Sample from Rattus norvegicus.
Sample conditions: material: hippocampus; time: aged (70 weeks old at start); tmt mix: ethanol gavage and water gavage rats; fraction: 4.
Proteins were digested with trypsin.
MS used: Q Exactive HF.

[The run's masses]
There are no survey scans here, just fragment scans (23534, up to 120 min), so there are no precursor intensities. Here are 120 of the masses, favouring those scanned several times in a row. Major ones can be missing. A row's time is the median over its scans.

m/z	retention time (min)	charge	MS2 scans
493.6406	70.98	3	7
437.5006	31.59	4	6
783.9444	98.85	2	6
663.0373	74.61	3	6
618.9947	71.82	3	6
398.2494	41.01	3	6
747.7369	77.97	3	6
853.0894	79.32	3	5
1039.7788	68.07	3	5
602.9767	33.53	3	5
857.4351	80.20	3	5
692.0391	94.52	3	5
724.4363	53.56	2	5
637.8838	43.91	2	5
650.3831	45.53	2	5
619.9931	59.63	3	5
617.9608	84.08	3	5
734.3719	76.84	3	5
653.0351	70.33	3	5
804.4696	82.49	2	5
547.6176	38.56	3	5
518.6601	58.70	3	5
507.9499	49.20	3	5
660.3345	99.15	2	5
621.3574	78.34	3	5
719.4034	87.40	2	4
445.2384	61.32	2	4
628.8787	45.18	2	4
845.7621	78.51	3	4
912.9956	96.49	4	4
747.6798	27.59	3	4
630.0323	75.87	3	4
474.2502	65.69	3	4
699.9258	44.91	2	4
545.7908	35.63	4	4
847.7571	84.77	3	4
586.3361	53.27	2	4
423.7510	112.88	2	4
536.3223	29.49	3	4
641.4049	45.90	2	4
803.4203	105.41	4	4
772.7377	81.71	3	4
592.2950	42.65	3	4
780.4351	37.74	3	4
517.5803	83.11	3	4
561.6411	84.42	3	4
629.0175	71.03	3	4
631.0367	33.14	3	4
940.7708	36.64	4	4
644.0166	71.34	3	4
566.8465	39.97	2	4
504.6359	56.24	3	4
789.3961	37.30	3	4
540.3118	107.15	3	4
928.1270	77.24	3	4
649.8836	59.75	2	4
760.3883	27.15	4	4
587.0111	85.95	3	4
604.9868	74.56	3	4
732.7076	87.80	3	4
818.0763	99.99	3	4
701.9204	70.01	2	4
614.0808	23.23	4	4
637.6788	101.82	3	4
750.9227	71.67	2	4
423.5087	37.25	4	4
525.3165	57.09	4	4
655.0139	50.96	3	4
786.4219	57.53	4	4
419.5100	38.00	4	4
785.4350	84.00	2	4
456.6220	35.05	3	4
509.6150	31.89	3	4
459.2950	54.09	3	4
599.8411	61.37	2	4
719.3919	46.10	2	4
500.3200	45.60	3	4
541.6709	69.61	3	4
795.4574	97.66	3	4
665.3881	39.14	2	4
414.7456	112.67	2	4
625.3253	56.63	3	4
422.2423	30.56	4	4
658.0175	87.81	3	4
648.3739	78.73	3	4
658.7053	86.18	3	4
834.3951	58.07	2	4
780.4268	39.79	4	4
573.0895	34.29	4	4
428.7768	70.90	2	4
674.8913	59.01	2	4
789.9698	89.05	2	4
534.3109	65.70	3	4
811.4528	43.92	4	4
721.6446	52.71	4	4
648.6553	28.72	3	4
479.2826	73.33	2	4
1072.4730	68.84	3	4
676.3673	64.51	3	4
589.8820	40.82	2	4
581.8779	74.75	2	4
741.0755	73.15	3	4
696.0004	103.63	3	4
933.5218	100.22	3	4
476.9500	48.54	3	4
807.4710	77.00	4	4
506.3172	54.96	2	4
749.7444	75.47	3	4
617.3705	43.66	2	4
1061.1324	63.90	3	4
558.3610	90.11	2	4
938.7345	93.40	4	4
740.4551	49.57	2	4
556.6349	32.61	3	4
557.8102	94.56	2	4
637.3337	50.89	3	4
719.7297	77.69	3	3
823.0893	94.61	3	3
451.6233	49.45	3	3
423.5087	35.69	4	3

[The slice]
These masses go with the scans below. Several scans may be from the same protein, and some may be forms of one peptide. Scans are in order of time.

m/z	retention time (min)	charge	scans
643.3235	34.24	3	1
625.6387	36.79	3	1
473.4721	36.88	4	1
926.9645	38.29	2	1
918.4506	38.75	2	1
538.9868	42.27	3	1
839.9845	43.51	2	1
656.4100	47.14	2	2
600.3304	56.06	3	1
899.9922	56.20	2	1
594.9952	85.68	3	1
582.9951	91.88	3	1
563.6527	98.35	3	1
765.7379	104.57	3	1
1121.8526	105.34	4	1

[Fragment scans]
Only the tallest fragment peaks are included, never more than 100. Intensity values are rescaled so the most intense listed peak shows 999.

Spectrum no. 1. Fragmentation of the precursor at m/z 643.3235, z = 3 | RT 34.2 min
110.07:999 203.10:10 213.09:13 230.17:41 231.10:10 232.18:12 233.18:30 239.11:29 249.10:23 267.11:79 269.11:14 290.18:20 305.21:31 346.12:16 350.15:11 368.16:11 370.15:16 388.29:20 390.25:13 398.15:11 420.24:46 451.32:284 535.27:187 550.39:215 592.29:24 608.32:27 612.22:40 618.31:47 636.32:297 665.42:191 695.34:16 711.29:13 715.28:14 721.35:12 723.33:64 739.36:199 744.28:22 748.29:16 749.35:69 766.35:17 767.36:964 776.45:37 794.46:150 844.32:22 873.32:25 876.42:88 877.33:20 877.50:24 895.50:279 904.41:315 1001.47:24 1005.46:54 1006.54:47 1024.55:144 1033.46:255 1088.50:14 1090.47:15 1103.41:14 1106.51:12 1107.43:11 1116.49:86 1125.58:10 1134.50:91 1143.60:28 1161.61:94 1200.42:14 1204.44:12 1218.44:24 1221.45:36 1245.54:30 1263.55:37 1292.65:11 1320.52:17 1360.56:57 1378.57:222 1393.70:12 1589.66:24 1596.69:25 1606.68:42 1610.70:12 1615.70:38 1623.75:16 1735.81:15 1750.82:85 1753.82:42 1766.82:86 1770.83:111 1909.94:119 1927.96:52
Candidate: [TMTpro]-DDTMHETEDVK[TMTpro]
Certainty: near certain, 99%
From: Cytochrome b-c1 complex subunit 7 (Uqcrb, K3W4V0)
Peak labels: 451.32 (y1 +K[TMTpro]), 550.39 (y2 +V), 665.42 (y3 +D), 794.46 (y4 +E), 895.50 (y5 +T), 1024.55 (y6 +E), 1161.61 (y7 +H), 1292.65 (y8 +M), 1393.70 (y9 +T), 420.24 (b1 +[TMTpro]-D), 535.27 (b2 +D), 636.32 (b3 +T), 767.36 (b4 +M), 904.41 (b5 +H), 1033.46 (b6 +E), 1134.50 (b7 +T), 1263.55 (b8 +E), 1378.57 (b9 +D), 776.45 (y4-H2O), 877.50 (y5-H2O), 1006.54 (y6-H2O), 1143.60 (y7-H2O), 618.31 (b3-H2O), 749.35 (b4-H2O), 1116.49 (b7-H2O), 1245.54 (b8-H2O), 1360.56 (b9-H2O), 608.32 (a3), 739.36 (a4), 876.42 (a5), 1005.46 (a6), 1106.51 (a7), 1927.96 (precursor), 203.10 (internal ET-CO), 213.09 (internal ET-H2O), 231.10 (internal ET), 239.11 (internal HE-CO), 249.10 (internal HE-H2O), 267.11 (internal HE), 269.11 (internal MH), 346.12 (internal TED), 350.15 (internal HET-H2O), 368.16 (internal HET), 370.15 (internal TMH), 398.15 (internal MHE), 110.07 (imm. H), 305.21 (whole tag)

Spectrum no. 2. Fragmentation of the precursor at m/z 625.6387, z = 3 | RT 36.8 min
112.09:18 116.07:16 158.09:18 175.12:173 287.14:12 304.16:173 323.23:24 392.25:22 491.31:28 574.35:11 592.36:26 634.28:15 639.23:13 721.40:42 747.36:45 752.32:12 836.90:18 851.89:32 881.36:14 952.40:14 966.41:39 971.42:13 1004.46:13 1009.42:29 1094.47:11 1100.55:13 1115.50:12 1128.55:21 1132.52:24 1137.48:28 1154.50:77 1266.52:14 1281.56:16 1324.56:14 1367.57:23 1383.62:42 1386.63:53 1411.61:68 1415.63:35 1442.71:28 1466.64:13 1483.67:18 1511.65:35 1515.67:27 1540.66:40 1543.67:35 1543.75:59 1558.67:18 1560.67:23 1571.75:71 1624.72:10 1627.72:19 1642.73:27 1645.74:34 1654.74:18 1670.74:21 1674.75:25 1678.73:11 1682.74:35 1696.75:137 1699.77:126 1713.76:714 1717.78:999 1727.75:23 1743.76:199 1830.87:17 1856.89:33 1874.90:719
Candidate: [TMTpro]-SVTEQGAELSNEER with a sodium ion in place of a proton (+21.982 Da); the site is not settled
Certainty: very likely, 90%
From: 14-3-3 protein zeta/delta (Ywhaz, P63102)
Peak labels: 175.12 (y1 +R), 304.16 (y2 +E), 634.28 (y5 +SNE), 747.36 (y6 +L), 1004.46 (y9 +GAE), 1132.52 (y10 +Q), 1483.67 (y13 +VTE[Cation:Na]), 392.25 (b1 +[TMTpro]-S), 491.31 (b2 +V), 592.36 (b3 +T), 1128.55 (b8), 1442.71 (b11 +LSN), 1571.75 (b12 +E), 158.09 (y1-NH3), 287.14 (y2-NH3), 1115.50 (y10-NH3), 1266.52 (y11-NH3), 1367.57 (y12-NH3), 1466.64 (y13-NH3), 574.35 (b3-H2O), 1100.55 (a8), 1543.75 (a12), 1874.90 (precursor), 112.09 (imm. R-NH3)

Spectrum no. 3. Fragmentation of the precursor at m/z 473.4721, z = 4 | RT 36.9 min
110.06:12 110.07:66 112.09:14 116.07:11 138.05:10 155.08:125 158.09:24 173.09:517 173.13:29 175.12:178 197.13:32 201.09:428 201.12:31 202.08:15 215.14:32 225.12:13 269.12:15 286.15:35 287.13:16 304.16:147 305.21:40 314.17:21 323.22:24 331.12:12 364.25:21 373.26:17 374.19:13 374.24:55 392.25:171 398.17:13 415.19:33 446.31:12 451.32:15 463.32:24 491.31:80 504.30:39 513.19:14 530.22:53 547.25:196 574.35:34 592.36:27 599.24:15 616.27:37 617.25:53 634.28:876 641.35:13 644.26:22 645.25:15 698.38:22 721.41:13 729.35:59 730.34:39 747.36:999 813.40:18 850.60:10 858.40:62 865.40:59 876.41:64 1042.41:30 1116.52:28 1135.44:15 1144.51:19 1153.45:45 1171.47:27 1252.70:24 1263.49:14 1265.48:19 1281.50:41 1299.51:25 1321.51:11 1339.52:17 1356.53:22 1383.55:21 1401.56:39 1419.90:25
Compared with scan 2, this peptide measures about 15.97 Da heavier. The peaks in common include scan 2's b1, b2, b3, y1, y2, y5 and y6. Moved by the same mass: that scan's b8 to 1144.51.
Candidate: [TMTpro]-SVTEQGAELSNEER plus a calcium ion in place of two protons (+37.947 Da), site not determined
Certainty: very likely, 90%
From: 14-3-3 protein zeta/delta (Ywhaz, P63102)
Peak labels: 175.12 (y1 +R), 304.16 (y2 +E), 547.25 (y4 +NE), 634.28 (y5 +S), 747.36 (y6 +L), 374.19 (y6++), 1042.41 (y9 +GAE[Cation:Ca]), 1299.51 (y11 +EQ), 392.25 (b1 +[TMTpro]-S), 491.31 (b2 +V), 592.36 (b3 +T), 721.41 (b4 +E), 1144.51 (b8), 158.09 (y1-NH3), 286.15 (y2-H2O), 287.13 (y2-NH3), 415.19 (y3-H2O), 530.22 (y4-NH3), 616.27 (y5-H2O), 617.25 (y5-NH3), 729.35 (y6-H2O), 730.34 (y6-NH3), 513.19 (y9-NH3++), 1153.45 (y10-NH3), 1281.50 (y11-H2O), 574.35 (b3-H2O), 364.25 (a1), 463.32 (a2), 1116.52 (a8), 173.13 (internal VT-CO), 201.12 (internal VT), 202.08 (internal SN), 331.12 (internal SNE), 112.09 (imm. R-NH3), 305.21 (whole tag)

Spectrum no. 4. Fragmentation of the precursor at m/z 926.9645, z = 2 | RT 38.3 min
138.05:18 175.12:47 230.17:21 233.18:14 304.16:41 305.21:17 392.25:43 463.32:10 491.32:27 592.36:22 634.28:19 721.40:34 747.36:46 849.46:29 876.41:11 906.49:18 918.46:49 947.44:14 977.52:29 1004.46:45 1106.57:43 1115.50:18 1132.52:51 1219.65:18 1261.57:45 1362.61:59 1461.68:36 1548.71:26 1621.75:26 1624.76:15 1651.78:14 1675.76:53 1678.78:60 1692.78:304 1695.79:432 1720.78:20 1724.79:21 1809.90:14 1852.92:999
Relative to scan 2, the neutral mass is about 21.98 Da lighter. Recurring here: that scan's b2, b3, y1, y2, y5, y6, y9 and y10. Shifted by that mass: that scan's b8 to 1106.57, y13 to 1461.68.
Candidate: [TMTpro]-SVTEQGAELSNEER
Certainty: near certain, 99%
From: 14-3-3 protein zeta/delta (Ywhaz, P63102)
Peak labels: 175.12 (y1 +R), 304.16 (y2 +E), 634.28 (y5 +SNE), 747.36 (y6 +L), 876.41 (y7 +E), 947.44 (y8 +A), 1004.46 (y9 +G), 1132.52 (y10 +Q), 1261.57 (y11 +E), 1362.61 (y12 +T), 1461.68 (y13 +V), 392.25 (b1 +[TMTpro]-S), 491.32 (b2 +V), 592.36 (b3 +T), 721.40 (b4 +E), 849.46 (b5 +Q), 906.49 (b6 +G), 977.52 (b7 +A), 1106.57 (b8 +E), 1219.65 (b9 +L), 1115.50 (y10-NH3), 463.32 (a2), 918.46 (precursor-NH3++), 1852.92 (precursor), 305.21 (whole tag)

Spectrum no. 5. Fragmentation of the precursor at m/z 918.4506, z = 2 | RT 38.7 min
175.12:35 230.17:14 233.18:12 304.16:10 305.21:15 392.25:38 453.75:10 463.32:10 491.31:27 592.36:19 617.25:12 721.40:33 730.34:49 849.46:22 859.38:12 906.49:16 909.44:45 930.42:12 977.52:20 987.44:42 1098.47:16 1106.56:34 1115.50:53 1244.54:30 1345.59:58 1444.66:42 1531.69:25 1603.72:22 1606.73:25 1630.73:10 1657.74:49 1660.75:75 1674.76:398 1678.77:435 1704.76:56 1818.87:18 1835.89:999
Against scan 4, the neutral mass is about 17.03 Da lighter. Shared peaks include that scan's b3, b4, b5, b6, b7, b8, y1 and y2. Shifted by that mass: scan 4's y5 to 617.25, y6 to 730.34, y7 to 859.38, y8 to 930.42, y9 to 987.44.
Candidate: [TMTpro]-SVTEQGAELSN[Ammonia-loss]EER
Certainty: likely, 70%
From: 14-3-3 protein zeta/delta (Ywhaz, P63102), if the peptide is right
Peak labels: 175.12 (y1 +R), 304.16 (y2 +E), 617.25 (y5 +SN[Ammonia-loss]E), 730.34 (y6 +L), 859.38 (y7 +E), 930.42 (y8 +A), 987.44 (y9 +G), 1115.50 (y10 +Q), 1244.54 (y11 +E), 1345.59 (y12 +T), 1444.66 (y13 +V), 392.25 (b1 +[TMTpro]-S), 491.31 (b2 +V), 592.36 (b3 +T), 721.40 (b4 +E), 849.46 (b5 +Q), 906.49 (b6 +G), 977.52 (b7 +A), 1106.56 (b8 +E), 1098.47 (y10-NH3), 463.32 (a2), 909.44 (precursor-H2O++), 1835.89 (precursor), 305.21 (whole tag)

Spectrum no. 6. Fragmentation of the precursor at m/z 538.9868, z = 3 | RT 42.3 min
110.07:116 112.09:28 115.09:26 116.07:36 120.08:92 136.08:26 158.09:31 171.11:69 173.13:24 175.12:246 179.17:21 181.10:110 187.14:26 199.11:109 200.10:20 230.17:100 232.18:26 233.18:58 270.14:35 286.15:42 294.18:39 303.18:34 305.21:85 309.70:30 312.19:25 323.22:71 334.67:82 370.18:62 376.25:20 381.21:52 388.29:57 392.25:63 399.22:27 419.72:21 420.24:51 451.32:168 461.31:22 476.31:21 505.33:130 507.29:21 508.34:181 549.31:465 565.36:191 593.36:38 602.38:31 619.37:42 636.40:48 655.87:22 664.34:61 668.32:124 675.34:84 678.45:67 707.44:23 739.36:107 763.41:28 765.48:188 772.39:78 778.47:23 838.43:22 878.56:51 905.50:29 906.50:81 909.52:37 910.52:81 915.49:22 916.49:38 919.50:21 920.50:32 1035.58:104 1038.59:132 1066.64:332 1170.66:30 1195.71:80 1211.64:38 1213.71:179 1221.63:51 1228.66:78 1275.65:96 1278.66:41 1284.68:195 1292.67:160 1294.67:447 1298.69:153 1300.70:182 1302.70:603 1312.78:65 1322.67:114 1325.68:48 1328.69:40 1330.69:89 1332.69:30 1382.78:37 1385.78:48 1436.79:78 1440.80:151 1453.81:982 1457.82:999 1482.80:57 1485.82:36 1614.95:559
Candidate: [TMTpro]-DK[TMTpro]VDFVQR
Certainty: near certain, 99%
From: Inhibitor of carbonic anhydrase (Inhca, A0ABK0LXQ3)
Peak labels: 175.12 (y1 +R), 303.18 (y2 +Q), 549.31 (y4 +FV), 664.34 (y5 +D), 763.41 (y6 +V), 1195.71 (y7 +K[TMTpro]), 420.24 (b1 +[TMTpro]-D), 476.31 (b3++ +K[TMTpro]V), 1066.64 (b4 +D), 1213.71 (b5 +F), 1312.78 (b6 +V), 158.09 (y1-NH3), 286.15 (y2-NH3), 392.25 (a1), 1614.95 (precursor), 112.09 (imm. R-NH3), 120.08 (imm. F), 305.21 (whole tag)

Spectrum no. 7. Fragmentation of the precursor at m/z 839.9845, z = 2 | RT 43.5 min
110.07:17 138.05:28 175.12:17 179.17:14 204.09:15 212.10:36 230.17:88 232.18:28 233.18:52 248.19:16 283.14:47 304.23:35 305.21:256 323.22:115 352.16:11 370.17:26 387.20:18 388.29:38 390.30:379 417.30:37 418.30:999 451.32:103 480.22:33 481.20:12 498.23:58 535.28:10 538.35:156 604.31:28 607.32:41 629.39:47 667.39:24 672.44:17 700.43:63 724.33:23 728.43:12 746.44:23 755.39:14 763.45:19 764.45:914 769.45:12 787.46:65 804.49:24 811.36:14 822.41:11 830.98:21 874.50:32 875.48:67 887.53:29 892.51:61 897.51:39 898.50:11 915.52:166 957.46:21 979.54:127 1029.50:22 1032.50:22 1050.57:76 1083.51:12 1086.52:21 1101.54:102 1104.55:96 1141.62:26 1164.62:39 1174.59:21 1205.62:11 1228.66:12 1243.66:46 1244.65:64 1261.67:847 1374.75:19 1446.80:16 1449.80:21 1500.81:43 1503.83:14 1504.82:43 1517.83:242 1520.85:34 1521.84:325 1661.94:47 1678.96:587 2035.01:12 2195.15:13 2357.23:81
Candidate: [TMTpro]-IPNASQPESK[TMTpro]
Certainty: near certain, 99%
From: 14-3-3 protein zeta/delta (Ywhaz, P63102)
Peak labels: 451.32 (y1 +K[TMTpro]), 538.35 (y2 +S), 667.39 (y3 +E), 764.45 (y4 +P), 892.51 (y5 +Q), 979.54 (y6 +S), 1050.57 (y7 +A), 1164.62 (y8 +N), 1261.67 (y9 +P), 418.30 (b1 +[TMTpro]-I), 629.39 (b3 +PN), 700.43 (b4 +A), 787.46 (b5 +S), 915.52 (b6 +Q), 1141.62 (b8 +PE), 1228.66 (b9 +S), 746.44 (y4-H2O), 874.50 (y5-H2O), 875.48 (y5-NH3), 1243.66 (y9-H2O), 1244.65 (y9-NH3), 769.45 (b5-H2O), 897.51 (b6-H2O), 898.50 (b6-NH3), 390.30 (a1), 672.44 (a4), 887.53 (a6), 830.98 (precursor-H2O++), 1678.96 (precursor), 212.10 (internal PN), 283.14 (internal PNA), 370.17 (internal PNAS), 498.23 (internal PNASQ), 305.21 (whole tag)

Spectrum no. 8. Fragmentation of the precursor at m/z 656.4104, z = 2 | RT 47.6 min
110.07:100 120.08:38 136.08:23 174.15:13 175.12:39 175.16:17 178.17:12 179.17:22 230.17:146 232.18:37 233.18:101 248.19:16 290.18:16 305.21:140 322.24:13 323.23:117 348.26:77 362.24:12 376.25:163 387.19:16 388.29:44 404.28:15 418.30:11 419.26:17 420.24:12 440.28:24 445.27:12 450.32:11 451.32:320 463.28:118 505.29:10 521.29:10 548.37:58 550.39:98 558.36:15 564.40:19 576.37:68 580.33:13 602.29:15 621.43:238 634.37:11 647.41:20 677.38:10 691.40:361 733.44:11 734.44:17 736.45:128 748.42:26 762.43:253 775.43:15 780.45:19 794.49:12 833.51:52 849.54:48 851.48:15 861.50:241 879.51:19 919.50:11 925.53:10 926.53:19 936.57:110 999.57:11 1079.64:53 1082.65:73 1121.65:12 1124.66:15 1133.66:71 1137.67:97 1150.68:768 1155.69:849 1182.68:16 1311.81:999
Candidate: [TMTpro]-ASIDAVK[TMTpro]
Certainty: near certain, 99%
From: Collagen alpha-1(VI) chain (Col6a1, D3ZUL3)
Peak labels: 451.32 (y1 +K[TMTpro]), 550.39 (y2 +V), 621.43 (y3 +A), 736.45 (y4 +D), 849.54 (y5 +I), 936.57 (y6 +S), 376.25 (b1 +[TMTpro]-A), 463.28 (b2 +S), 576.37 (b3 +I), 691.40 (b4 +D), 762.43 (b5 +A), 861.50 (b6 +V), 445.27 (b2-H2O), 558.36 (b3-H2O), 348.26 (a1), 548.37 (a3), 734.44 (a5), 833.51 (a6), 647.41 (precursor-H2O++), 1311.81 (precursor), 387.19 (internal SIDA), 305.21 (whole tag)

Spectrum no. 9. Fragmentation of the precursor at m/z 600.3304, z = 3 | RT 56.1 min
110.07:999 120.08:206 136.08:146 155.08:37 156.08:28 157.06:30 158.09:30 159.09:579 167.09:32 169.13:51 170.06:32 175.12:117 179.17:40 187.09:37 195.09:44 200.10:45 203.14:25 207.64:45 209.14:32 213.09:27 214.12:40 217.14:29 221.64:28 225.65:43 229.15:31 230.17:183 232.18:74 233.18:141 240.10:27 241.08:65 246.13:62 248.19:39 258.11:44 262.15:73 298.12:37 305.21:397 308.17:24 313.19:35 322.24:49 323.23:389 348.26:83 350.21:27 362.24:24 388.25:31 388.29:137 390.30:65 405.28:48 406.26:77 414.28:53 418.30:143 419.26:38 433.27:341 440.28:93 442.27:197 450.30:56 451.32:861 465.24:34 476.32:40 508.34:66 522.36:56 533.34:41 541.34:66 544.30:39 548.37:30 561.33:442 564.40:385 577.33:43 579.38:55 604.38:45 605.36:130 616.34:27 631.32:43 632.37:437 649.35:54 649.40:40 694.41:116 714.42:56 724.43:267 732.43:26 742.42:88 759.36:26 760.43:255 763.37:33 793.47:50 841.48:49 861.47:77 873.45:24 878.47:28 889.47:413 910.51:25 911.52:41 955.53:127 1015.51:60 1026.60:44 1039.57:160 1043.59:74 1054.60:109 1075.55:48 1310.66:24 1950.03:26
Candidate: [TMTpro]-QQAQEWC[Carbamidomethyl]IK[TMTpro]
Certainty: near certain, 99%
From: Alpha- and gamma-adaptin-binding protein p34 (Aagab, Q9R0Z7)
Peak labels: 451.32 (y1 +K[TMTpro]), 564.40 (y2 +I), 724.43 (y3 +C[Carbamidomethyl]), 910.51 (y4 +W), 433.27 (b1 +[TMTpro]-Q), 561.33 (b2 +Q), 632.37 (b3 +A), 760.43 (b4 +Q), 889.47 (b5 +E), 1075.55 (b6 +W), 544.30 (b2-NH3), 742.42 (b4-H2O), 405.28 (a1), 533.34 (a2), 604.38 (a3), 732.43 (a4), 861.47 (a5), 200.10 (internal QA), 240.10 (internal QE-H2O), 258.11 (internal QE), 159.09 (imm. W), 305.21 (whole tag)

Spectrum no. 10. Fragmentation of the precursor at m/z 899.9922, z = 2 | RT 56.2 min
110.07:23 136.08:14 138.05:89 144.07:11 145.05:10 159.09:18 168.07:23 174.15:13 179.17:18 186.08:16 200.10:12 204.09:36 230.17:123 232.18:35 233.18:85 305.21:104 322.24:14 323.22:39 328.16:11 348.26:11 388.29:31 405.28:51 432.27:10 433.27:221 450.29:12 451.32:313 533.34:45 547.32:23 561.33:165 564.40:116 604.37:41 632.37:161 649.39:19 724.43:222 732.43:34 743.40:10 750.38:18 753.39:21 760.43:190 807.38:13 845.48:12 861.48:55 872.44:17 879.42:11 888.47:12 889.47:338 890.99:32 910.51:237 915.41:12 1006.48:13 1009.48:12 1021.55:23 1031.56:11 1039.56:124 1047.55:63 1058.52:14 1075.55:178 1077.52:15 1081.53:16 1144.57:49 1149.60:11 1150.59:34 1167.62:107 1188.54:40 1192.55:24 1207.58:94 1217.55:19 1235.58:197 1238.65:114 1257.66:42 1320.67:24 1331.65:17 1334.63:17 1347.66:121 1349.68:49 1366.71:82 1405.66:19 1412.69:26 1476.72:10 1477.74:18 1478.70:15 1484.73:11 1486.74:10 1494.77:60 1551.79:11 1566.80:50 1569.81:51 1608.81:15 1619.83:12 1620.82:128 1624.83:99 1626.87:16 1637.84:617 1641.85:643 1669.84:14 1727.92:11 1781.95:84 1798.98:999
Same neutral mass as scan 9, in a different charge state and at about the same time. The peaks in common include that scan's b3, b4, b5, b6, y1, y2, y3 and y4.
Candidate: [TMTpro]-QQAQEWC[Carbamidomethyl]IK[TMTpro]
Certainty: near certain, 99%
From: Alpha- and gamma-adaptin-binding protein p34 (Aagab, Q9R0Z7)
Peak labels: 451.32 (y1 +K[TMTpro]), 564.40 (y2 +I), 724.43 (y3 +C[Carbamidomethyl]), 910.51 (y4 +W), 1039.56 (y5 +E), 1167.62 (y6 +Q), 1238.65 (y7 +A), 1366.71 (y8 +Q), 433.27 (b1 +[TMTpro]-Q), 561.33 (b2 +Q), 632.37 (b3 +A), 760.43 (b4 +Q), 889.47 (b5 +E), 1075.55 (b6 +W), 1235.58 (b7 +C[Carbamidomethyl]), 1021.55 (y5-H2O), 1149.60 (y6-H2O), 1150.59 (y6-NH3), 1349.68 (y8-NH3), 743.40 (b4-NH3), 872.44 (b5-NH3), 1058.52 (b6-NH3), 1331.65 (b8-NH3), 405.28 (a1), 533.34 (a2), 604.37 (a3), 732.43 (a4), 861.48 (a5), 1047.55 (a6), 1207.58 (a7), 890.99 (precursor-H2O++), 1798.98 (precursor), 200.10 (internal QA), 328.16 (internal QAQ), 159.09 (imm. W), 305.21 (whole tag)

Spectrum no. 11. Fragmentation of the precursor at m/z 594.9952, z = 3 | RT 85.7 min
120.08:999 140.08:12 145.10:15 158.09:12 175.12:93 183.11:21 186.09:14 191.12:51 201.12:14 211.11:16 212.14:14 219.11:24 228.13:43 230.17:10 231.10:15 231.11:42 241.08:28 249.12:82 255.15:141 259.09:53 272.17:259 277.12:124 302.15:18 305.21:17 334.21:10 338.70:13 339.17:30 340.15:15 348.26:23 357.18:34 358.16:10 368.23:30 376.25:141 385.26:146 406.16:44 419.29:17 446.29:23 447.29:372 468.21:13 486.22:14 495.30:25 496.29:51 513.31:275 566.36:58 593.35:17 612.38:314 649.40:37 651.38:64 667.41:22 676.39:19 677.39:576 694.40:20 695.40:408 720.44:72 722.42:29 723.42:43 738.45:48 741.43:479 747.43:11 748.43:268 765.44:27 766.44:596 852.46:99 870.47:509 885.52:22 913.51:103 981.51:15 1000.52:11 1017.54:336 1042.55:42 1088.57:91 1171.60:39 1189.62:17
Candidate: [TMTpro]-AAFTAFEEVQLPR
Certainty: near certain, 99%
From: Uncharacterized protein RGD1310931_predicted (Ccdc124, A6K9Y9)
Peak labels: 175.12 (y1 +R), 272.17 (y2 +P), 385.26 (y3 +L), 513.31 (y4 +Q), 612.38 (y5 +V), 741.43 (y6 +E), 870.47 (y7 +E), 1017.54 (y8 +F), 1088.57 (y9 +A), 1189.62 (y10 +T), 376.25 (b1 +[TMTpro]-A), 447.29 (b2 +A), 695.40 (b4 +FT), 766.44 (b5 +A), 913.51 (b6 +F), 1042.55 (b7 +E), 1171.60 (b8 +E), 158.09 (y1-NH3), 255.15 (y2-NH3), 368.23 (y3-NH3), 495.30 (y4-H2O), 496.29 (y4-NH3), 723.42 (y6-H2O), 852.46 (y7-H2O), 1000.52 (y8-NH3), 677.39 (b4-H2O), 748.43 (b5-H2O), 348.26 (a1), 419.29 (a2), 566.36 (a3), 667.41 (a4), 738.45 (a5), 885.52 (a6), 191.12 (internal AF-CO), 219.11 (internal AF), 228.13 (internal VQ), 231.10 (internal EE-CO), 231.11 (internal FT-H2O), 241.08 (internal EE-H2O), 249.12 (internal FT), 259.09 (internal EE), 277.12 (internal FE), 339.17 (internal EVQ-H2O), 340.15 (internal EEV-H2O), 357.18 (internal EVQ), 358.16 (internal EEV), 406.16 (internal FEE), 486.22 (internal EEVQ), 120.08 (imm. F), 305.21 (whole tag)

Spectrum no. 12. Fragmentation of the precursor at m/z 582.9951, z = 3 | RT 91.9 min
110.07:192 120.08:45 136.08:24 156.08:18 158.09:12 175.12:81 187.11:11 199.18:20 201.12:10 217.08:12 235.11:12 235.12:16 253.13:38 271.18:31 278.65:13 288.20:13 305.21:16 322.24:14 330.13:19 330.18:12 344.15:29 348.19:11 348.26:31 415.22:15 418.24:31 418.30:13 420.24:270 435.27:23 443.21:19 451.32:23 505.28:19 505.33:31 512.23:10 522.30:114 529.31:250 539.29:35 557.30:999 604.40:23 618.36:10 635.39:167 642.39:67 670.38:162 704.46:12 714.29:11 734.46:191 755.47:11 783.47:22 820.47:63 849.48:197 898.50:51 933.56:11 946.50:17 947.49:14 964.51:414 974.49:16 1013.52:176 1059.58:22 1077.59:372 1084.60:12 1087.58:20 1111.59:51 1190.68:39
Candidate: [TMTpro]-DHIIDDVISFIR
Certainty: near certain, 99%
From: Complement component C9 (C9, Q62930)
Peak labels: 175.12 (y1 +R), 288.20 (y2 +I), 435.27 (y3 +F), 522.30 (y4 +S), 635.39 (y5 +I), 734.46 (y6 +V), 849.48 (y7 +D), 964.51 (y8 +D), 1077.59 (y9 +I), 1190.68 (y10 +I), 420.24 (b1 +[TMTpro]-D), 557.30 (b2 +H), 670.38 (b3 +I), 783.47 (b4 +I), 898.50 (b5 +D), 1013.52 (b6 +D), 158.09 (y1-NH3), 271.18 (y2-NH3), 418.24 (y3-NH3), 505.28 (y4-NH3), 618.36 (y5-NH3), 946.50 (y8-H2O), 947.49 (y8-NH3), 1059.58 (y9-H2O), 539.29 (b2-H2O), 529.31 (a2), 642.39 (a3), 755.47 (a4), 201.12 (internal IS), 235.11 (internal SF), 330.13 (internal DDV), 330.18 (internal ISF-H2O), 344.15 (internal IDD), 348.19 (internal ISF), 415.22 (internal DVIS), 443.21 (internal IDDV), 110.07 (imm. H), 120.08 (imm. F), 305.21 (whole tag)

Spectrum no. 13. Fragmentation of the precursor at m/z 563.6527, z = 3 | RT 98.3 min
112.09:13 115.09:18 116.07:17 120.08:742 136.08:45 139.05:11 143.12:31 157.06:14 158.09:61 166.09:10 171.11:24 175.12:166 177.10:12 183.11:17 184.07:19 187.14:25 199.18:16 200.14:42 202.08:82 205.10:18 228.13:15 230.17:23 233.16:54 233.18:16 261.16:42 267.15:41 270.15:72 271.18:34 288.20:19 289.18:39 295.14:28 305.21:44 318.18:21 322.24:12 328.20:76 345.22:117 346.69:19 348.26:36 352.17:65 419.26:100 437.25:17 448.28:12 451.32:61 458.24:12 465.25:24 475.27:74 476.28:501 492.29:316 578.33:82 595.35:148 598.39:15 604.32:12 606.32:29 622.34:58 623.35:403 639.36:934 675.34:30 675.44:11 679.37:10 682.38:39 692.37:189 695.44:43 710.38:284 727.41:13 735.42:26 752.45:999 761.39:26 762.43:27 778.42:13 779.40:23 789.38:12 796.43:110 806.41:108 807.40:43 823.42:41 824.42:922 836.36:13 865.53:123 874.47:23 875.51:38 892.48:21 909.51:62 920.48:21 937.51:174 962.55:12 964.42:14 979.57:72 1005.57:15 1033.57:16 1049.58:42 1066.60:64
Candidate: [TMTpro]-NGFSNILFFGLR
Certainty: near certain, 99%
From: Mitochondrial nicotinamide adenine dinucleotide transporter SLC25A51 (Slc25a51, Q52KK3)
Peak labels: 175.12 (y1 +R), 288.20 (y2 +L), 345.22 (y3 +G), 492.29 (y4 +F), 639.36 (y5 +F), 752.45 (y6 +L), 865.53 (y7 +I), 979.57 (y8 +N), 1066.60 (y9 +S), 419.26 (b1 +[TMTpro]-N), 476.28 (b2 +G), 623.35 (b3 +F), 710.38 (b4 +S), 824.42 (b5 +N), 937.51 (b6 +I), 158.09 (y1-NH3), 271.18 (y2-NH3), 328.20 (y3-NH3), 475.27 (y4-NH3), 622.34 (y5-NH3), 735.42 (y6-NH3), 962.55 (y8-NH3), 1049.58 (y9-NH3), 606.32 (b3-NH3), 692.37 (b4-H2O), 806.41 (b5-H2O), 807.40 (b5-NH3), 920.48 (b6-NH3), 1033.57 (b7-NH3), 448.28 (a2), 595.35 (a3), 682.38 (a4), 796.43 (a5), 909.51 (a6), 143.12 (internal GL-CO), 171.11 (internal GL), 177.10 (internal GF-CO), 184.07 (internal SN-H2O), 200.14 (internal NI-CO), 202.08 (internal SN), 205.10 (internal GF), 228.13 (internal NI), 233.16 (internal LF-CO), 261.16 (internal LF), 267.15 (internal FF-CO), 295.14 (internal FF), 318.18 (internal FGL), 352.17 (internal FFG), 465.25 (internal LFFG), 112.09 (imm. R-NH3), 120.08 (imm. F), 305.21 (whole tag)

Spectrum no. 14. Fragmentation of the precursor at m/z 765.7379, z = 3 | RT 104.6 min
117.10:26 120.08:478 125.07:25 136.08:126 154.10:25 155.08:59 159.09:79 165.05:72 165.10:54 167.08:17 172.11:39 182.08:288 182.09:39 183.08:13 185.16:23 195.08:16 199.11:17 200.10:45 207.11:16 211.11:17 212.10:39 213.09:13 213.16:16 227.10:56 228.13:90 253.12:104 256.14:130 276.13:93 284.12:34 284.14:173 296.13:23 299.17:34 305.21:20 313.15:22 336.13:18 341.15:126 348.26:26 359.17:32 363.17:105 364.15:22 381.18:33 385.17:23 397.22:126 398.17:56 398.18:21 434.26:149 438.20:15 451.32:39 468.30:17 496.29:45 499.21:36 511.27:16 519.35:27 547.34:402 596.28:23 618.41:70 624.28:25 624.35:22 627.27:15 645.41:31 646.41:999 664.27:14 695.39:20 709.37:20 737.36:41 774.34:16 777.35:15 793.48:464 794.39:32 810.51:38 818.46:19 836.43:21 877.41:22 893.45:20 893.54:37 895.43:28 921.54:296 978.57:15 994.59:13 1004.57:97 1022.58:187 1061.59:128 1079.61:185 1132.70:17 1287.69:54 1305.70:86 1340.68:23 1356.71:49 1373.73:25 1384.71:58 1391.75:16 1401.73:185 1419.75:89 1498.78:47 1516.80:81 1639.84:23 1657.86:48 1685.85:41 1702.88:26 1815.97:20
Candidate: [TMTpro]-ELVFQTGPENPWLVQAY
Certainty: near certain, 99%
From: Endoplasmic reticulum metallopeptidase 1 (Ermp1, Q6UPR8)
Peak labels: 182.08 (y1 +Y), 253.12 (y2 +A), 381.18 (y3 +Q), 434.26 (b1 +[TMTpro]-E), 547.34 (b2 +L), 646.41 (b3 +V), 793.48 (b4 +F), 921.54 (b5 +Q), 1022.58 (b6 +T), 1079.61 (b7 +G), 1305.70 (b9 +PE), 1419.75 (b10 +N), 1516.80 (b11 +P), 1702.88 (b12 +W), 1815.97 (b13 +L), 363.17 (y3-H2O), 364.15 (y3-NH3), 1004.57 (b6-H2O), 1061.59 (b7-H2O), 1287.69 (b9-H2O), 1401.73 (b10-H2O), 1498.78 (b11-H2O), 1685.85 (b12-NH3), 519.35 (a2), 618.41 (a3), 893.54 (a5), 994.59 (a6), 1391.75 (a10), 155.08 (internal GP), 172.11 (internal QA-CO), 185.16 (internal LV-CO), 199.11 (internal PE-CO), 200.10 (internal QA), 212.10 (internal NP), 213.16 (internal LV), 227.10 (internal PE), 228.13 (internal VQ), 256.14 (internal PW-CO), 276.13 (internal FQ), 284.12 (internal GPE), 284.14 (internal PW), 299.17 (internal VQA), 341.15 (internal PEN), 385.17 (internal TGPE), 397.22 (internal PWL), 398.17 (internal GPEN), 398.18 (internal NPW), 438.20 (internal PENP), 496.29 (internal PWLV), 511.27 (internal NPWL), 624.28 (internal PENPW), 624.35 (internal PWLVQ), 695.39 (internal PWLVQA), 737.36 (internal PENPWL), 120.08 (imm. F), 136.08 (imm. Y), 159.09 (imm. W), 305.21 (whole tag)

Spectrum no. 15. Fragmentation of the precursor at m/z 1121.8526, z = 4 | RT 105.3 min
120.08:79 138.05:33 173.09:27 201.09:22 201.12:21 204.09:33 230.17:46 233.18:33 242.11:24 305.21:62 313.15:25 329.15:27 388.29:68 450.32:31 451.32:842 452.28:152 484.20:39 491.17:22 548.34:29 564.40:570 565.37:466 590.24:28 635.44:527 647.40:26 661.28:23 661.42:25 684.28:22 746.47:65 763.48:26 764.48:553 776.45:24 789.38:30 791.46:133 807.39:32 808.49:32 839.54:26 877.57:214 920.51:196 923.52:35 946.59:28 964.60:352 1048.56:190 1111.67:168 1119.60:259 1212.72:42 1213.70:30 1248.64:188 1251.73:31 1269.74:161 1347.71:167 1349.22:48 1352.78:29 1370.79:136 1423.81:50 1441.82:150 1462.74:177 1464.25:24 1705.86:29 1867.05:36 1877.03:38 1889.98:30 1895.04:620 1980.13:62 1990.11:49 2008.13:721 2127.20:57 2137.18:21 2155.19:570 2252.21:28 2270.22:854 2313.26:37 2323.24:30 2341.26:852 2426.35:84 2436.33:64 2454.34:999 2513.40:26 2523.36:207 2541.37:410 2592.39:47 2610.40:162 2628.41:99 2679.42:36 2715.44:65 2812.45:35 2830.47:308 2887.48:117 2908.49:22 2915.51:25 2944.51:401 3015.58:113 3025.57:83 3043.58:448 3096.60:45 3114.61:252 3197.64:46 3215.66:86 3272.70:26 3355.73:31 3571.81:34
Candidate: [TMTpro]-FLPEEQAEVDK[TMTpro]LFDALSSSDGGVATGTFSLEALK[TMTpro]
Certainty: near certain, 99%
From: MTOR-associated protein MEAK7 (Meak7, A0ABK0LQB5)
Peak labels: 451.32 (y1 +K[TMTpro]), 564.40 (y2 +L), 635.44 (y3 +A), 764.48 (y4 +E), 877.57 (y5 +L), 964.60 (y6 +S), 1111.67 (y7 +F), 1212.72 (y8 +T), 1269.74 (y9 +G), 1370.79 (y10 +T), 1441.82 (y11 +A), 452.28 (b1 +[TMTpro]-F), 565.37 (b2 +L), 791.46 (b4 +PE), 920.51 (b5 +E), 1048.56 (b6 +Q), 1119.60 (b7 +A), 1248.64 (b8 +E), 1347.71 (b9 +V), 1462.74 (b10 +D), 1895.04 (b11 +K[TMTpro]), 2008.13 (b12 +L), 2155.19 (b13 +F), 2270.22 (b14 +D), 2341.26 (b15 +A), 2454.34 (b16 +L), 2541.37 (b17 +S), 2628.41 (b18 +S), 2715.44 (b19 +S), 2830.47 (b20 +D), 2887.48 (b21 +G), 2944.51 (b22 +G), 3043.58 (b23 +V), 3114.61 (b24 +A), 3215.66 (b25 +T), 3272.70 (b26 +G), 746.47 (y4-H2O), 946.59 (y6-H2O), 1251.73 (y9-H2O), 1352.78 (y10-H2O), 1423.81 (y11-H2O), 1877.03 (b11-H2O), 1990.11 (b12-H2O), 2137.18 (b13-H2O), 2252.21 (b14-H2O), 2323.24 (b15-H2O), 2436.33 (b16-H2O), 2523.36 (b17-H2O), 2610.40 (b18-H2O), 1349.22 (b19-H2O++), 2812.45 (b20-H2O), 1464.25 (b22-NH3++), 3025.57 (b23-H2O), 3096.60 (b24-H2O), 3197.64 (b25-H2O), 3355.73 (b27-H2O), 1867.05 (a11), 1980.13 (a12), 2127.20 (a13), 2313.26 (a15), 2426.35 (a16), 2513.40 (a17), 3015.58 (a23), 173.09 (internal AT), 201.09 (internal AE), 201.12 (internal LS), 329.15 (internal EQA), 484.20 (internal PEEQ), 548.34 (internal DK[TMTpro]), 647.40 (internal VDK[TMTpro]), 661.42 (internal DK[TMTpro]L), 684.28 (internal PEEQAE), 776.45 (internal EVDK[TMTpro]), 808.49 (internal DK[TMTpro]LF), 120.08 (imm. F), 305.21 (whole tag)

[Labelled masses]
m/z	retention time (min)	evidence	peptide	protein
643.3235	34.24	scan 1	[TMTpro]-DDTMHETEDVK[TMTpro]	Uqcrb
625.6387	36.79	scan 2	[TMTpro]-SVTEQGAELSNEER with a sodium ion in place of a proton (+21.982 Da) (unlocalised)	Ywhaz
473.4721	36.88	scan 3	[TMTpro]-SVTEQGAELSNEER plus a calcium ion in place of two protons (+37.947 Da), site not determined	Ywhaz
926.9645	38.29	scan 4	[TMTpro]-SVTEQGAELSNEER	Ywhaz
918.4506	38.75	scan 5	[TMTpro]-SVTEQGAELSN[Ammonia-loss]EER (uncertain)	Ywhaz, if the peptide is right
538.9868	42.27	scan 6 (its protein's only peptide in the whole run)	[TMTpro]-DK[TMTpro]VDFVQR	Inhca (rests on one peptide)
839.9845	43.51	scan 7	[TMTpro]-IPNASQPESK[TMTpro]	Ywhaz
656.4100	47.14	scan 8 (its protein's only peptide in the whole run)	[TMTpro]-ASIDAVK[TMTpro]	Col6a1 (rests on one peptide)
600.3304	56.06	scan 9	[TMTpro]-QQAQEWC[Carbamidomethyl]IK[TMTpro]	Aagab
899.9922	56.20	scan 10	[TMTpro]-QQAQEWC[Carbamidomethyl]IK[TMTpro]	Aagab
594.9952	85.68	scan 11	[TMTpro]-AAFTAFEEVQLPR	Ccdc124
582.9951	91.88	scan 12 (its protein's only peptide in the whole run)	[TMTpro]-DHIIDDVISFIR	C9 (rests on one peptide)
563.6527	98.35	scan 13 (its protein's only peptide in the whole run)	[TMTpro]-NGFSNILFFGLR	Slc25a51 (rests on one peptide)
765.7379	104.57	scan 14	[TMTpro]-ELVFQTGPENPWLVQAY	Ermp1
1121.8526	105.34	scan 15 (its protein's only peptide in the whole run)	[TMTpro]-FLPEEQAEVDK[TMTpro]LFDALSSSDGGVATGTFSLEALK[TMTpro]	Meak7 (rests on one peptide)

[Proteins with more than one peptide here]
- Scans 2, 3, 4 and 7: 2 peptides of 14-3-3 protein zeta/delta (Ywhaz, P63102). These scans cover residues 28-41 and 106-115 of its 245 residues. Scan 5 may belong here too.